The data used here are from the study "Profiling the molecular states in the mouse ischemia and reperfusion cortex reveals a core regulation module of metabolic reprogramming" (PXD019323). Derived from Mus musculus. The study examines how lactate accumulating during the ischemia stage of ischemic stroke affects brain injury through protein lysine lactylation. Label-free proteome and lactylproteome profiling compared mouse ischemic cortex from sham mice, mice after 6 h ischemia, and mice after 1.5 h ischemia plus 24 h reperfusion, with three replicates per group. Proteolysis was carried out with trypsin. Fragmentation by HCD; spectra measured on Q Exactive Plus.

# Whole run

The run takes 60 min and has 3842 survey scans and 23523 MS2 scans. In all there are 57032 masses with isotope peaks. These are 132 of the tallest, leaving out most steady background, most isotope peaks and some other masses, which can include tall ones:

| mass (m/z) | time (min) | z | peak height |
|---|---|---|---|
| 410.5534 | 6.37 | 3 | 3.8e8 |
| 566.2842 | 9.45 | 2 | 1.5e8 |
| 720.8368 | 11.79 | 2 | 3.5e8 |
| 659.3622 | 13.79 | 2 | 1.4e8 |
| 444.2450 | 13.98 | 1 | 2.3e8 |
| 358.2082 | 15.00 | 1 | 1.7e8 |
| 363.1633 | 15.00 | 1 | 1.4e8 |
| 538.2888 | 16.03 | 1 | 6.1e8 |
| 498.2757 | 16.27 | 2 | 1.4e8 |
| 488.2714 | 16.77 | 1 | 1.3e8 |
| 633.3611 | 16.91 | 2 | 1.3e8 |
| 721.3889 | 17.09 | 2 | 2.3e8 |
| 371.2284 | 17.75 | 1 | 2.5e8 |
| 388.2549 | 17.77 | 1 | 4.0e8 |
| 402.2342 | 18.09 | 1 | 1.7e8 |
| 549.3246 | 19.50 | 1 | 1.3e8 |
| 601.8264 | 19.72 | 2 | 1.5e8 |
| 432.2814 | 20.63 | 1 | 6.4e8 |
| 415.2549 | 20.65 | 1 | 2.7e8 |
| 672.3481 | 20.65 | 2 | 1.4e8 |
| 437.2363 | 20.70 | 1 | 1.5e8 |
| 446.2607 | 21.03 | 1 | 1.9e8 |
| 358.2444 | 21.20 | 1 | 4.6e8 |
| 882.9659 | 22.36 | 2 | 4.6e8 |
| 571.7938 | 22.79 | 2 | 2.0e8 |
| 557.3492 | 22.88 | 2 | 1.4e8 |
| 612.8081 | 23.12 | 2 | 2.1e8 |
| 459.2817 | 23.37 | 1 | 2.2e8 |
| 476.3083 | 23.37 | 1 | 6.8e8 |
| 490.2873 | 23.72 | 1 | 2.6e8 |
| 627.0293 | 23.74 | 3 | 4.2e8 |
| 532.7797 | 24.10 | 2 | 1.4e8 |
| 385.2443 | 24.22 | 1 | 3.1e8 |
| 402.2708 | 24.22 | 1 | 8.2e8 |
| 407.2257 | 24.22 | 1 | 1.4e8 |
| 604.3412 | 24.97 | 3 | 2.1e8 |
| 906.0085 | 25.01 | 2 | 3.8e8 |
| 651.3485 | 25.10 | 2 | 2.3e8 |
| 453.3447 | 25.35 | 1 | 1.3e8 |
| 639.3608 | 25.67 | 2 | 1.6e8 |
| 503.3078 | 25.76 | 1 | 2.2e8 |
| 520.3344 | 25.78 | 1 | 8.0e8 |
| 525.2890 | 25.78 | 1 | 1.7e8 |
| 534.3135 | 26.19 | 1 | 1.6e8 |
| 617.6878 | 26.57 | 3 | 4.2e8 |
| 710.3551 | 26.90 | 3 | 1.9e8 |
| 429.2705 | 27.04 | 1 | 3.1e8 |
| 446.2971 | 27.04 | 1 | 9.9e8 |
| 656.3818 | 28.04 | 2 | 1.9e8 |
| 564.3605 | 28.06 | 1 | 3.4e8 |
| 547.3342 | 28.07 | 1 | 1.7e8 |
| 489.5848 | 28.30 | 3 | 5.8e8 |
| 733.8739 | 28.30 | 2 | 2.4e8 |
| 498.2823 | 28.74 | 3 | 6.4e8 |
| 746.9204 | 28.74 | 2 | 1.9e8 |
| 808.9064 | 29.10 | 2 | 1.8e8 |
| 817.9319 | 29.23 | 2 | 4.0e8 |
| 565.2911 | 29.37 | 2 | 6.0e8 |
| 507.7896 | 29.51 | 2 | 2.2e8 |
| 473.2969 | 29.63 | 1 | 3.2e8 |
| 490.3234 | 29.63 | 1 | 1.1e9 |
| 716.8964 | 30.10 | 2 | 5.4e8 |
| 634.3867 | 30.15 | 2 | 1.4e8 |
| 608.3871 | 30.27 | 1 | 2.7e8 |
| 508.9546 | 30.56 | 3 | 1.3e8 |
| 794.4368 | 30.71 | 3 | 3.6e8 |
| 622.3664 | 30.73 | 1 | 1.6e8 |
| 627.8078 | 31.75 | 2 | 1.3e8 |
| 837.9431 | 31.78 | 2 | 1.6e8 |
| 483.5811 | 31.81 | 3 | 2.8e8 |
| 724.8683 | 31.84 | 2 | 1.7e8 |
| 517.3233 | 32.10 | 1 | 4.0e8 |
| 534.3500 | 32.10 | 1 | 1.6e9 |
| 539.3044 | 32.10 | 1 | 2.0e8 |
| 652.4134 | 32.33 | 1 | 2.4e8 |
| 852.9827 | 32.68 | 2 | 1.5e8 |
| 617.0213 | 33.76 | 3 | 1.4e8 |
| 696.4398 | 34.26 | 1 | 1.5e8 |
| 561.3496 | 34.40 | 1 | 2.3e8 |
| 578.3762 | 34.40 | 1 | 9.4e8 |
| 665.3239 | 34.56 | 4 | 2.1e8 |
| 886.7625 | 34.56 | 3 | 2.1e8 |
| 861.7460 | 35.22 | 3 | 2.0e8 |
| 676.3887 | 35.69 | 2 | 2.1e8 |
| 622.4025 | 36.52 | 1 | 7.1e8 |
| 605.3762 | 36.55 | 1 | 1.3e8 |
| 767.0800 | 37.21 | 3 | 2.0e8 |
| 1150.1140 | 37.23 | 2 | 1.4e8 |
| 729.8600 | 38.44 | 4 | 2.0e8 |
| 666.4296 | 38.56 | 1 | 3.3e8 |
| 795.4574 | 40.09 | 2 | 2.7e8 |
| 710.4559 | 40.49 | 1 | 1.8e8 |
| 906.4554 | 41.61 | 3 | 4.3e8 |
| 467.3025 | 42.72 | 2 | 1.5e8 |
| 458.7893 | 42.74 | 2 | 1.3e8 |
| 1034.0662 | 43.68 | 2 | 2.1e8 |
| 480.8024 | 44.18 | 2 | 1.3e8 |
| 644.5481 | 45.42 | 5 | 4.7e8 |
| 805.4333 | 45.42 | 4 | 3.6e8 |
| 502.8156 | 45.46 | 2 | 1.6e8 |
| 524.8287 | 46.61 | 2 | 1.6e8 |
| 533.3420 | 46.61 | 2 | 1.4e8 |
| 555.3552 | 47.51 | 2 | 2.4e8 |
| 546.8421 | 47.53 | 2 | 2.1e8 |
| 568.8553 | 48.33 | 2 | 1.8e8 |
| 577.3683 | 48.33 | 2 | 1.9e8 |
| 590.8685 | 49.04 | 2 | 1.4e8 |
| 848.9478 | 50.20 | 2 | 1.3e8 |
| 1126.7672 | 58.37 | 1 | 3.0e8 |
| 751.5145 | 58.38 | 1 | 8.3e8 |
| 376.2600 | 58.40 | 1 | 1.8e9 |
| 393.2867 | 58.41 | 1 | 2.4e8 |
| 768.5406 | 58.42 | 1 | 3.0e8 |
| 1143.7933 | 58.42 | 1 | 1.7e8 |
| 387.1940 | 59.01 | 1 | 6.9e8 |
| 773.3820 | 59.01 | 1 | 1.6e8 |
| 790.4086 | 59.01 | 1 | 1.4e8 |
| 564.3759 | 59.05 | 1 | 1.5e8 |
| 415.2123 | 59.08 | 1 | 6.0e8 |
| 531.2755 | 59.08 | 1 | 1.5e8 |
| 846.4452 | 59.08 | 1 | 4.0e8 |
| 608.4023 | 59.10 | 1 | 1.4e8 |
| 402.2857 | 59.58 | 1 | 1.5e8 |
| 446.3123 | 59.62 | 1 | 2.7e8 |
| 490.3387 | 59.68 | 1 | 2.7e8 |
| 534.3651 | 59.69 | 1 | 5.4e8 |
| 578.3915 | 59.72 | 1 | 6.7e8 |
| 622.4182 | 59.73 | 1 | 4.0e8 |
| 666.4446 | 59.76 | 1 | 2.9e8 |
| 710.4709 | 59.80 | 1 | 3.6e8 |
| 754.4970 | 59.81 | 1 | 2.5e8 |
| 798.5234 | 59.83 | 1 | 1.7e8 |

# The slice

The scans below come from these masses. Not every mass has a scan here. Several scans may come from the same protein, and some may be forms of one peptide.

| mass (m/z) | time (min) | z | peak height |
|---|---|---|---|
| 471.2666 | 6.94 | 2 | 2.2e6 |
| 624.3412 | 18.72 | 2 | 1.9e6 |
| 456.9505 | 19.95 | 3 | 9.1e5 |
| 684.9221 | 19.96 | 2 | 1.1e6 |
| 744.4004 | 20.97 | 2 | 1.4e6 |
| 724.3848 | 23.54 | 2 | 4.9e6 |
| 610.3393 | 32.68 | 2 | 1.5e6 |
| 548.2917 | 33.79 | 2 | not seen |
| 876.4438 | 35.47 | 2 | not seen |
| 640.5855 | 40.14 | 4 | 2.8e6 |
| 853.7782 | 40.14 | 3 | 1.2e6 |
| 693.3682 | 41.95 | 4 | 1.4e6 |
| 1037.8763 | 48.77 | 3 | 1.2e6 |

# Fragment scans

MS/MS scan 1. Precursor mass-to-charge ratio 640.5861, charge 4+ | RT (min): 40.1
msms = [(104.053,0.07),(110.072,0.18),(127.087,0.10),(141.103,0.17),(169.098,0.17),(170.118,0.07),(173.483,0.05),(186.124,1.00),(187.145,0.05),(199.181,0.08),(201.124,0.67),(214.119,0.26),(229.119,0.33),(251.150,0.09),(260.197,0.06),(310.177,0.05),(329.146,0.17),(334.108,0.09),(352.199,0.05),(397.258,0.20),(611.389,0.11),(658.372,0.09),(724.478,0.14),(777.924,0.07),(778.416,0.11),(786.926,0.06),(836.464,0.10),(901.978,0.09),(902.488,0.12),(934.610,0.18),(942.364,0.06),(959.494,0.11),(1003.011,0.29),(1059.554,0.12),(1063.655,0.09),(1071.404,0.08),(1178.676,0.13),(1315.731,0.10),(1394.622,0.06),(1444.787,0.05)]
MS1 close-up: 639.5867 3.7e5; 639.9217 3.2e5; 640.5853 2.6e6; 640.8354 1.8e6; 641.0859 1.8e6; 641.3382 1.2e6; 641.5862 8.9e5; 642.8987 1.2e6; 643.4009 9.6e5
Fragment annotation: {"260.197": "y2 +LK", "397.258": "y3 +H", "611.389": "y4 +K[+86.0368]", "724.478": "y5 +L", "934.610": "y7 +PI", "1063.655": "y8 +E", "1178.676": "y9 +D", "1315.731": "y10 +H", "658.372": "y10²⁺", "1444.787": "y11 +E", "786.926": "y12²⁺ +Q", "836.464": "y13²⁺ +V", "901.978": "y14²⁺ +M", "959.494": "y15²⁺ +D", "1003.011": "y16²⁺ +S", "1059.554": "y17²⁺ +L", "214.119": "b2 +NV", "329.146": "b3 +D", "777.924": "y12-H2O²⁺", "778.416": "y12-NH3²⁺", "186.124": "a2", "201.124": "int(LS)", "229.119": "int(DL)", "251.150": "int(HL)", "334.108": "int(SDM)", "352.199": "int(K[+86.0368]H)", "104.053": "Imm-M", "110.072": "Imm-H"}
Candidate sequences:
1) NVDLLSDMVQEHDEPILK[+86.0368]HLK [90%]
From: Nucleosome assembly protein 1-like 1 (Nap1l1, P28656)

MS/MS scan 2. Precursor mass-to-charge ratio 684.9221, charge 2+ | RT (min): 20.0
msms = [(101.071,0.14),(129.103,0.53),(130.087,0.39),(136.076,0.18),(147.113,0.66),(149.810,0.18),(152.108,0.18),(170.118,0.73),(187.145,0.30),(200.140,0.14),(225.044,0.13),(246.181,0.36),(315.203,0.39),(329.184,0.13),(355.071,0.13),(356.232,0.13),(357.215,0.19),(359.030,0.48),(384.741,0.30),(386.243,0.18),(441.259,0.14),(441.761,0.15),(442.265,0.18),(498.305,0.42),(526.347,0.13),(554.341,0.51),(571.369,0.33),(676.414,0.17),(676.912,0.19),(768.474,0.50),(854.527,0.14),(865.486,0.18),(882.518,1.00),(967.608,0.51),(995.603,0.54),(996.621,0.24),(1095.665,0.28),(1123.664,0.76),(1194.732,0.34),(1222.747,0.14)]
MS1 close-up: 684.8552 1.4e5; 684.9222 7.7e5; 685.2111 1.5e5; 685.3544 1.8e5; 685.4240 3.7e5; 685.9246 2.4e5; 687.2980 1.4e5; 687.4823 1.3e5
Fragment annotation: {"147.113": "y1 +K", "246.181": "y2 +V", "441.259": "b4", "554.341": "b5 +L", "768.474": "b6 +K[+86.0368]", "384.741": "b6²⁺", "882.518": "b7 +N", "441.761": "b7²⁺", "995.603": "b8 +L", "498.305": "b8²⁺", "1123.664": "b9 +Q", "129.103": "y1-H2O", "130.087": "y1-NH3", "356.232": "y3-H2O", "357.215": "y3-NH3", "865.486": "b7-NH3", "526.347": "a5", "854.527": "a7", "967.608": "a8", "1095.665": "a9", "676.414": "precursor-NH3²⁺", "329.184": "int(K[+86.0368]N)", "442.265": "int(LK[+86.0368]N)", "101.071": "Imm-Q", "676.912": "precursor-NH3²⁺ M+1"}
Candidate sequences:
1) RVNALK[+86.0368]NLQVK [90%]
From: Nucleosome assembly protein 1-like 1 (Nap1l1, P28656)

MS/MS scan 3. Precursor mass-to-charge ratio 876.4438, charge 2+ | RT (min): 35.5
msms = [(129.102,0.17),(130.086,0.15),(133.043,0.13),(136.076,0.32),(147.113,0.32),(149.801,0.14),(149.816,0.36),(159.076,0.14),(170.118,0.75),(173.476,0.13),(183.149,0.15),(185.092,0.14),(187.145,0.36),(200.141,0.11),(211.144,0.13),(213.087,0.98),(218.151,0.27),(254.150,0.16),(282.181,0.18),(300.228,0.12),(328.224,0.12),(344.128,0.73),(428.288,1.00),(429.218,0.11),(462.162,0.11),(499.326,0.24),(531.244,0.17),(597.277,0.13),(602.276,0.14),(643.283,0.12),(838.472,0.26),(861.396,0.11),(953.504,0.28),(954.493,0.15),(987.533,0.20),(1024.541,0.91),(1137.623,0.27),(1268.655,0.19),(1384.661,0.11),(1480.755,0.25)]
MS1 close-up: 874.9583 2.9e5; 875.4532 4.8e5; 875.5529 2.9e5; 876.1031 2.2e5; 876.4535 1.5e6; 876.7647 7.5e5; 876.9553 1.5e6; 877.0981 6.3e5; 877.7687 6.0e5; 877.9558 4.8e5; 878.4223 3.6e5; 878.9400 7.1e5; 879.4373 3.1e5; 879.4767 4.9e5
Fragment annotation: {"147.113": "y1 +K", "838.472": "y6", "953.504": "y7 +D", "1024.541": "y8 +A", "1137.623": "y9 +I", "1268.655": "y10 +M", "1480.755": "y12 +PD", "159.076": "b2 +GT", "129.102": "y1-H2O", "130.086": "y1-NH3", "254.150": "b3-H2O", "597.277": "b6-H2O", "344.128": "int(PDM)", "531.244": "int(DSNK[+86.0368])", "643.283": "int(PDMIAD)", "136.076": "Imm-Y"}
Candidate sequences:
1) GTIPDMIADSNK[+86.0368]YIK [85%]
From: NEDD8-activating enzyme E1 regulatory subunit (Nae1, Q8VBW6)

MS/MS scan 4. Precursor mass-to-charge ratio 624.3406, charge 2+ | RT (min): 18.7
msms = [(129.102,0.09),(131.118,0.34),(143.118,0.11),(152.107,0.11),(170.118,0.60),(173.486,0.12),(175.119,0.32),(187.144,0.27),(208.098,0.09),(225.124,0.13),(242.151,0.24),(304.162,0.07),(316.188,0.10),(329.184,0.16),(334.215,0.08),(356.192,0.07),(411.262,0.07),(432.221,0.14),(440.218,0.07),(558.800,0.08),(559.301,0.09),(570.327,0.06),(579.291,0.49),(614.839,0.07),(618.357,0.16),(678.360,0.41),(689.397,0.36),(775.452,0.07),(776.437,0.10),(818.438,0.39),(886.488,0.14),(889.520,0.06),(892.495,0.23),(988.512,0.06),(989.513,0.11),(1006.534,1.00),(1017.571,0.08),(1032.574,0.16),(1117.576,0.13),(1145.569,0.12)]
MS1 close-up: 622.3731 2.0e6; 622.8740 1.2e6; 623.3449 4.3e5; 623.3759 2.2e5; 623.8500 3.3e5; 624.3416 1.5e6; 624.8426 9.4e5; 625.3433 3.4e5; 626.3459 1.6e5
Fragment annotation: {"175.119": "y1 +R", "304.162": "y2 +E", "432.221": "y3 +Q", "579.291": "y4 +F", "678.360": "y5 +V", "892.495": "y6 +K[+86.0368]", "1006.534": "y7 +N", "242.151": "b2 +LQ", "356.192": "b3 +N", "570.327": "b4 +K[+86.0368]", "989.513": "y7-NH3", "1117.576": "y8-NH3", "558.800": "y8-H2O²⁺", "225.124": "b2-NH3", "329.184": "int(NK[+86.0368])", "559.301": "y8-H2O²⁺ M+1"}
Candidate sequences:
1) LQNK[+86.0368]VFQER [90%]
From: UBX domain-containing protein 6 (Ubxn6, Q99PL6)

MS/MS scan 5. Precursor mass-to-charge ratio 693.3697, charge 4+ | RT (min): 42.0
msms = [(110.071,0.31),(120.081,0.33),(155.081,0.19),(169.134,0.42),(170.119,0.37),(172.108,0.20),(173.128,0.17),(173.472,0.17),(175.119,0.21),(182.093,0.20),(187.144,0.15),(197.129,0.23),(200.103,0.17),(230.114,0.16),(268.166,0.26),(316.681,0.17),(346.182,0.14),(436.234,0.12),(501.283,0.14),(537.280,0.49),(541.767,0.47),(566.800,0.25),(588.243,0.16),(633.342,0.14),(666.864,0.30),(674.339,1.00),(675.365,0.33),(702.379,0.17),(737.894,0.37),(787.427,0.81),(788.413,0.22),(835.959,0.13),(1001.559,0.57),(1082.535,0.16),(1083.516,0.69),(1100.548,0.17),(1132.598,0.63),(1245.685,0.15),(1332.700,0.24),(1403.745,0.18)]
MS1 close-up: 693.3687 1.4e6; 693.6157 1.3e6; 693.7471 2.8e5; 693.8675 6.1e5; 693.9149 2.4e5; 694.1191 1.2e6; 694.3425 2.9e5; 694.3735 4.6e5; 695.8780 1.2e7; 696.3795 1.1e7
Fragment annotation: {"175.119": "y1 +R", "436.234": "y3 +FN", "537.280": "y4 +T", "674.339": "y5 +H", "787.427": "y6 +I", "1001.559": "y7 +K[+86.0368]", "501.283": "y7²⁺", "1132.598": "y8 +M", "566.800": "y8²⁺", "1245.685": "y9 +I", "1332.700": "y10 +S", "666.864": "y10²⁺", "1403.745": "y11 +A", "702.379": "y11²⁺", "737.894": "y12²⁺ +A", "835.959": "y14²⁺ +PV", "200.103": "b2 +QA", "1100.548": "b10", "182.093": "b2-H2O", "633.342": "b6-NH3", "316.681": "b6-H2O²⁺", "1082.535": "b10-H2O", "1083.516": "b10-NH3", "541.767": "b10-H2O²⁺", "172.108": "a2", "169.134": "int(PV-CO)", "197.129": "int(PV)", "230.114": "int(AAS)", "268.166": "int(PVA)", "346.182": "int(MK[+86.0368])", "110.071": "Imm-H", "120.081": "Imm-F"}
Candidate sequences:
1) QAILSHFSTDPVAASIMK[+86.0368]IHTFNR [90%]
From: UBX domain-containing protein 6 (Ubxn6, Q99PL6)

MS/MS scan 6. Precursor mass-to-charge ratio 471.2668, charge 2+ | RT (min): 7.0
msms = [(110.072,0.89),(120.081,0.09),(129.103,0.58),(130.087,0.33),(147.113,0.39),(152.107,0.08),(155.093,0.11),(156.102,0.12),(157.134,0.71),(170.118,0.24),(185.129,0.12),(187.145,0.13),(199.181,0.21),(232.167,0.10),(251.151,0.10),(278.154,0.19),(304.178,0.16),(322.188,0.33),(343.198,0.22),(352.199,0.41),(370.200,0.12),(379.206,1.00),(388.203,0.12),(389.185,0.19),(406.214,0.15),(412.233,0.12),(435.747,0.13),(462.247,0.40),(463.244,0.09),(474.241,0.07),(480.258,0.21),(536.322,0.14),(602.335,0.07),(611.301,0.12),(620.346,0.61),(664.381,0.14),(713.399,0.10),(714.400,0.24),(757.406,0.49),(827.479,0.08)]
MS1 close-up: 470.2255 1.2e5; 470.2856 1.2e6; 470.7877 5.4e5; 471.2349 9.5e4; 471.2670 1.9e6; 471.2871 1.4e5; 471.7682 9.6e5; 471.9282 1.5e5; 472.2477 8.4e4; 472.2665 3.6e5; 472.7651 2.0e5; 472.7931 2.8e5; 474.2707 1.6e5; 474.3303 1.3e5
Fragment annotation: {"147.113": "y1 +K", "278.154": "y2 +M", "406.214": "y3 +Q", "620.346": "y4 +K[+86.0368]", "757.406": "y5 +H", "379.206": "y5²⁺", "435.747": "y6²⁺ +L", "185.129": "b2 +AL", "322.188": "b3 +H", "536.322": "b4 +K[+86.0368]", "664.381": "b5 +Q", "129.103": "y1-H2O", "130.087": "y1-NH3", "388.203": "y3-H2O", "389.185": "y3-NH3", "602.335": "y4-H2O", "304.178": "b3-H2O", "157.134": "a2", "251.151": "int(LH)", "343.198": "int(K[+86.0368]Q)", "352.199": "int(HK[+86.0368])", "474.241": "int(K[+86.0368]QM)", "480.258": "int(HK[+86.0368]Q)", "611.301": "int(HK[+86.0368]QM)", "110.072": "Imm-H"}
Candidate sequences:
1) ALHK[+86.0368]QMK [90%]
From: Cullin-associated NEDD8-dissociated protein 1 (Cand1, Q6ZQ38)

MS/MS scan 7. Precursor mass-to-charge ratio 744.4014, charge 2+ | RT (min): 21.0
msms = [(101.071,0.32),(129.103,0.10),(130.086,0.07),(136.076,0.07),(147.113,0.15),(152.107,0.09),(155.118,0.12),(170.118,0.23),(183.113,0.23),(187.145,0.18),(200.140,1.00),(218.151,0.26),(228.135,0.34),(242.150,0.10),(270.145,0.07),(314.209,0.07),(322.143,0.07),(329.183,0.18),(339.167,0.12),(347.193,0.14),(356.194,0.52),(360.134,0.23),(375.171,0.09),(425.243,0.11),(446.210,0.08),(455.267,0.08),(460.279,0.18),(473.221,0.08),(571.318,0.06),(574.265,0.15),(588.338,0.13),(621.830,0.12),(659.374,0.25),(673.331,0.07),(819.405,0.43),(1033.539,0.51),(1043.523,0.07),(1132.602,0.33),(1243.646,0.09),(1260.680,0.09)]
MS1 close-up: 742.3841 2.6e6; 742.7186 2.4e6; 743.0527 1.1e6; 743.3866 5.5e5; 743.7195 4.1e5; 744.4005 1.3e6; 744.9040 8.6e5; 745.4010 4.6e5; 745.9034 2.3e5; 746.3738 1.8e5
Fragment annotation: {"147.113": "y1 +K", "218.151": "y2 +A", "347.193": "y3 +E", "460.279": "y4 +I", "588.338": "y5 +Q", "659.374": "y6 +A", "819.405": "y7 +C[+57.0215]", "1033.539": "y8 +K[+86.0368]", "1132.602": "y9 +V", "228.135": "b2 +NL", "356.194": "b3 +Q", "455.267": "b4 +V", "129.103": "y1-H2O", "130.086": "y1-NH3", "329.183": "y3-H2O", "1243.646": "y10-NH3", "621.830": "y10-H2O²⁺", "339.167": "b3-NH3", "200.140": "a2", "242.150": "int(LQ)", "314.209": "int(VK[+86.0368])", "360.134": "int(C[+57.0215]AQ)", "375.171": "int(K[+86.0368]C[+57.0215])", "446.210": "int(K[+86.0368]C[+57.0215]A)", "473.221": "int(C[+57.0215]AQI)", "574.265": "int(K[+86.0368]C[+57.0215]AQ)", "101.071": "Imm-Q"}
Candidate sequences:
1) NLQVK[+86.0368]C[+57.0215]AQIEAK [90%]
From: Nucleosome assembly protein 1-like 1 (Nap1l1, P28656)

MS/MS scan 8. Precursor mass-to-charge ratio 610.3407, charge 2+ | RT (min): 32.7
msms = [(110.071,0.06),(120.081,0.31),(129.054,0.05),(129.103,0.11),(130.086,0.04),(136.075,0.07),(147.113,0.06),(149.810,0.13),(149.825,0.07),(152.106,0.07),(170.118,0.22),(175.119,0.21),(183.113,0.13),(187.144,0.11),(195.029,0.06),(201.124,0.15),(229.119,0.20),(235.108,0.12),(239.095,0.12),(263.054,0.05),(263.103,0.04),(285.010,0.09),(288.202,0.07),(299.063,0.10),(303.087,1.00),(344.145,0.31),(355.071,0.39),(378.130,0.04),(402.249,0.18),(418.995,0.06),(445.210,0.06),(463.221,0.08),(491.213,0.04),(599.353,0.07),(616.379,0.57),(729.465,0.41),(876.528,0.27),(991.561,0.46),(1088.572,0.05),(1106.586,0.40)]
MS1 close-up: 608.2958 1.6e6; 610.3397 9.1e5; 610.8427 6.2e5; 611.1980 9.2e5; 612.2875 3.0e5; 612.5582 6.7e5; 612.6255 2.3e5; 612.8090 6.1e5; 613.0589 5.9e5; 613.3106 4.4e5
Fragment annotation: {"175.119": "y1 +R", "288.202": "y2 +L", "402.249": "y3 +N", "616.379": "y4 +K[+86.0368]", "729.465": "y5 +I", "876.528": "y6 +F", "991.561": "y7 +D", "1106.586": "y8 +D", "229.119": "b2 +LD", "344.145": "b3 +D", "491.213": "b4 +F", "599.353": "y4-NH3", "1088.572": "y8-H2O", "201.124": "a2", "463.221": "a4", "235.108": "int(DF-CO)", "263.103": "int(DF)", "378.130": "int(DDF)", "120.081": "Imm-F"}
Candidate sequences:
1) LDDFIK[+86.0368]NLR [90%]
From: IQ motif and SEC7 domain-containing protein 2 (Iqsec2, Q5DU25)

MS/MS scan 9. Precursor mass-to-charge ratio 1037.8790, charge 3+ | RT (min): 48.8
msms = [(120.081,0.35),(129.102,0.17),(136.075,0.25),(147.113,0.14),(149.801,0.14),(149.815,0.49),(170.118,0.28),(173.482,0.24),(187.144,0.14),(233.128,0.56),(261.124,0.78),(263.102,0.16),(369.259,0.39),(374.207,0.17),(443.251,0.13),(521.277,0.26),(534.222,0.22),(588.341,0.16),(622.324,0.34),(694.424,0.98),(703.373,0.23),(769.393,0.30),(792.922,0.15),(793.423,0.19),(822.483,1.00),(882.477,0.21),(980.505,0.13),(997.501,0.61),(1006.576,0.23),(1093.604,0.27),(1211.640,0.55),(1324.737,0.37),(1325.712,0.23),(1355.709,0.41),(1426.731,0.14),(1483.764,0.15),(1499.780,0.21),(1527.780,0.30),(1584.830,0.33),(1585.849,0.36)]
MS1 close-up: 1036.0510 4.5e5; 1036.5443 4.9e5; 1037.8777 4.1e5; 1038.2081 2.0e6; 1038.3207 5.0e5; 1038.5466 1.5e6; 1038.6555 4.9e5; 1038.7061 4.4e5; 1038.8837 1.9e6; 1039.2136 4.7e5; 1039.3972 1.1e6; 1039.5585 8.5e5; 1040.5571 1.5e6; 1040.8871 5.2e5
Fragment annotation: {"147.113": "y1 +K", "521.277": "y4 +C[+57.0215]TI", "622.324": "y5 +T", "769.393": "y6 +F", "882.477": "y7 +L", "997.501": "y8 +D", "1211.640": "y9 +K[+86.0368]", "1324.737": "y10 +I", "1584.830": "y12 +PY", "792.922": "y12²⁺", "369.259": "b3 +VIR", "694.424": "b6 +PLD", "822.483": "b7 +Q", "1006.576": "b9 +PS", "1093.604": "b10 +S", "1355.709": "b12 +FD", "1426.731": "b13 +A", "1527.780": "b14 +T", "129.102": "y1-H2O", "1499.780": "a14", "233.128": "int(PY-CO)", "261.124": "int(PY)", "263.102": "int(FD)", "374.207": "int(PYI)", "443.251": "int(IK[+86.0368]D)", "534.222": "int(PSSFD)", "588.341": "int(PYIK[+86.0368])", "703.373": "int(PYIK[+86.0368]D)", "120.081": "Imm-F", "136.075": "Imm-Y", "793.423": "y12²⁺ M+1"}
Candidate sequences:
1) VIRPLDQPSSFDATPYIK[+86.0368]DLFTC[+57.0215]TIK [90%]
From: Cullin-associated NEDD8-dissociated protein 1 (Cand1, Q6ZQ38)

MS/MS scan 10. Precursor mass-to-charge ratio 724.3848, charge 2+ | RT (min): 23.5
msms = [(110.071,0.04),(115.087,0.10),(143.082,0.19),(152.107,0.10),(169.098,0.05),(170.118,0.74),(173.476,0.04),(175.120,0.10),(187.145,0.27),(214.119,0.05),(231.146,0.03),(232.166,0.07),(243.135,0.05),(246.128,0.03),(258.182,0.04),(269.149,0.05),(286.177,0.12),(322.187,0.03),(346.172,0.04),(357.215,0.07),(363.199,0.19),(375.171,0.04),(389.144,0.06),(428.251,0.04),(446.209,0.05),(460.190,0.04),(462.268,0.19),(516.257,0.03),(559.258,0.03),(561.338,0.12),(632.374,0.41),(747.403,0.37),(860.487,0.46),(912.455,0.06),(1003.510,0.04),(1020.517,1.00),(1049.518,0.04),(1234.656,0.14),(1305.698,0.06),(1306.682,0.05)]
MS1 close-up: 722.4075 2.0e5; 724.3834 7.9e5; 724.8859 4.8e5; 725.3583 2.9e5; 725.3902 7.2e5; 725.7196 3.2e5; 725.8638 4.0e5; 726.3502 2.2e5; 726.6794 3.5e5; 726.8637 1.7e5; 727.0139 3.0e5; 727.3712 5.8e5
Fragment annotation: {"175.120": "y1 +R", "363.199": "y3 +ST", "462.268": "y4 +V", "561.338": "y5 +V", "632.374": "y6 +A", "747.403": "y7 +D", "860.487": "y8 +L", "1020.517": "y9 +C[+57.0215]", "1234.656": "y10 +K[+86.0368]", "1305.698": "y11 +A", "143.082": "b2 +AA", "214.119": "b3 +A", "428.251": "b4 +K[+86.0368]", "346.172": "y3-NH3", "115.087": "a2", "258.182": "int(AK[+86.0368]-CO)", "286.177": "int(AK[+86.0368])", "357.215": "int(AAK[+86.0368])", "375.171": "int(K[+86.0368]C[+57.0215])", "446.209": "int(AK[+86.0368]C[+57.0215])", "460.190": "int(C[+57.0215]LDA)"}
Candidate sequences:
1) AAAK[+86.0368]C[+57.0215]LDAVVSTR [90%]
From: Cullin-associated NEDD8-dissociated protein 1 (Cand1, Q6ZQ38)

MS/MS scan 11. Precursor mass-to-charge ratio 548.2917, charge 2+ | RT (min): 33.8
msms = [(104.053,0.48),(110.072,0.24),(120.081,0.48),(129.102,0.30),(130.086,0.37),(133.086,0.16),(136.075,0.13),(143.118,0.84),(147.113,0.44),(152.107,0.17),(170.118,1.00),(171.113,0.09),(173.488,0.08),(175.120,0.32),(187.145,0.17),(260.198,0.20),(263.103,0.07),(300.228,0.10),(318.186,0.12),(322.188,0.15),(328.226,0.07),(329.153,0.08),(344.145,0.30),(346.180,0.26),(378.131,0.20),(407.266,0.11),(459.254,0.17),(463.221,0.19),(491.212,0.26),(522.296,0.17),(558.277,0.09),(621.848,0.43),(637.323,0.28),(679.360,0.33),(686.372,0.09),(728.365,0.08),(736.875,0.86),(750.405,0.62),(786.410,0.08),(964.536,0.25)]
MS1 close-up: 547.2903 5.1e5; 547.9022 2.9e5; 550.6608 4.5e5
Fragment annotation: {"147.113": "y1 +K", "260.198": "y2 +I", "407.266": "y3 +F", "522.296": "y4 +D", "637.323": "y5 +D", "750.405": "y6 +L", "964.536": "y7 +K[+86.0368]", "346.180": "b2 +MK[+86.0368]", "129.102": "y1-H2O", "130.086": "y1-NH3", "329.153": "b2-NH3", "318.186": "a2", "344.145": "int(LDD)", "378.131": "int(DDF)", "491.212": "int(LDDF)", "558.277": "int(K[+86.0368]LDD)", "104.053": "Imm-M", "120.081": "Imm-F"}
Candidate sequences:
1) MK[+86.0368]LDDFIK [90%]
From: IQ motif and SEC7 domain-containing protein 2 (Iqsec2, Q5DU25)

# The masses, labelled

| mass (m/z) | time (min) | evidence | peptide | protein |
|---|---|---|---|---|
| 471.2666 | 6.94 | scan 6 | ALHK[+86.0368]QMK | Cand1 |
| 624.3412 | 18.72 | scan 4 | LQNK[+86.0368]VFQER | Ubxn6 |
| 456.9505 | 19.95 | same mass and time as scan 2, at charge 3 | RVNALK[+86.0368]NLQVK | Nap1l1 |
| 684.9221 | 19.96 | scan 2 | RVNALK[+86.0368]NLQVK | Nap1l1 |
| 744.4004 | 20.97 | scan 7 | NLQVK[+86.0368]C[+57.0215]AQIEAK | Nap1l1 |
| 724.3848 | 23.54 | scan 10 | AAAK[+86.0368]C[+57.0215]LDAVVSTR | Cand1 |
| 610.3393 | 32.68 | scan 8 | LDDFIK[+86.0368]NLR | Iqsec2 |
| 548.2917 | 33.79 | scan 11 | MK[+86.0368]LDDFIK | Iqsec2 |
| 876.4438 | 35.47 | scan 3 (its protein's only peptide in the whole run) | GTIPDMIADSNK[+86.0368]YIK | Nae1 (rests on one peptide) |
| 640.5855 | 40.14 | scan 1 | NVDLLSDMVQEHDEPILK[+86.0368]HLK | Nap1l1 |
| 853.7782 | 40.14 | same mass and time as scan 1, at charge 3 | NVDLLSDMVQEHDEPILK[+86.0368]HLK | Nap1l1 |
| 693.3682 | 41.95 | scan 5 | QAILSHFSTDPVAASIMK[+86.0368]IHTFNR | Ubxn6 |
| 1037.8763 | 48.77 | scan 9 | VIRPLDQPSSFDATPYIK[+86.0368]DLFTC[+57.0215]TIK | Cand1 |

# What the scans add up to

- Scans 1, 2 and 7: 3 peptides of Nucleosome assembly protein 1-like 1 (Nap1l1, P28656). These scans cover residues 77-94 and 177-197 of its 391 residues.
- Scans 4 and 5: 2 peptides of UBX domain-containing protein 6 (Ubxn6, Q99PL6). These scans cover residues 143-166 and 199-207 of its 442 residues.
- Scans 6, 9 and 10: 3 peptides of Cullin-associated NEDD8-dissociated protein 1 (Cand1, Q6ZQ38). These scans cover residues 352-364, 438-444 and 549-574 of its 1230 residues.
- Scans 8 and 11: 2 peptides of IQ motif and SEC7 domain-containing protein 2 (Iqsec2, Q5DU25). These scans cover residues 896-906 of its 1478 residues.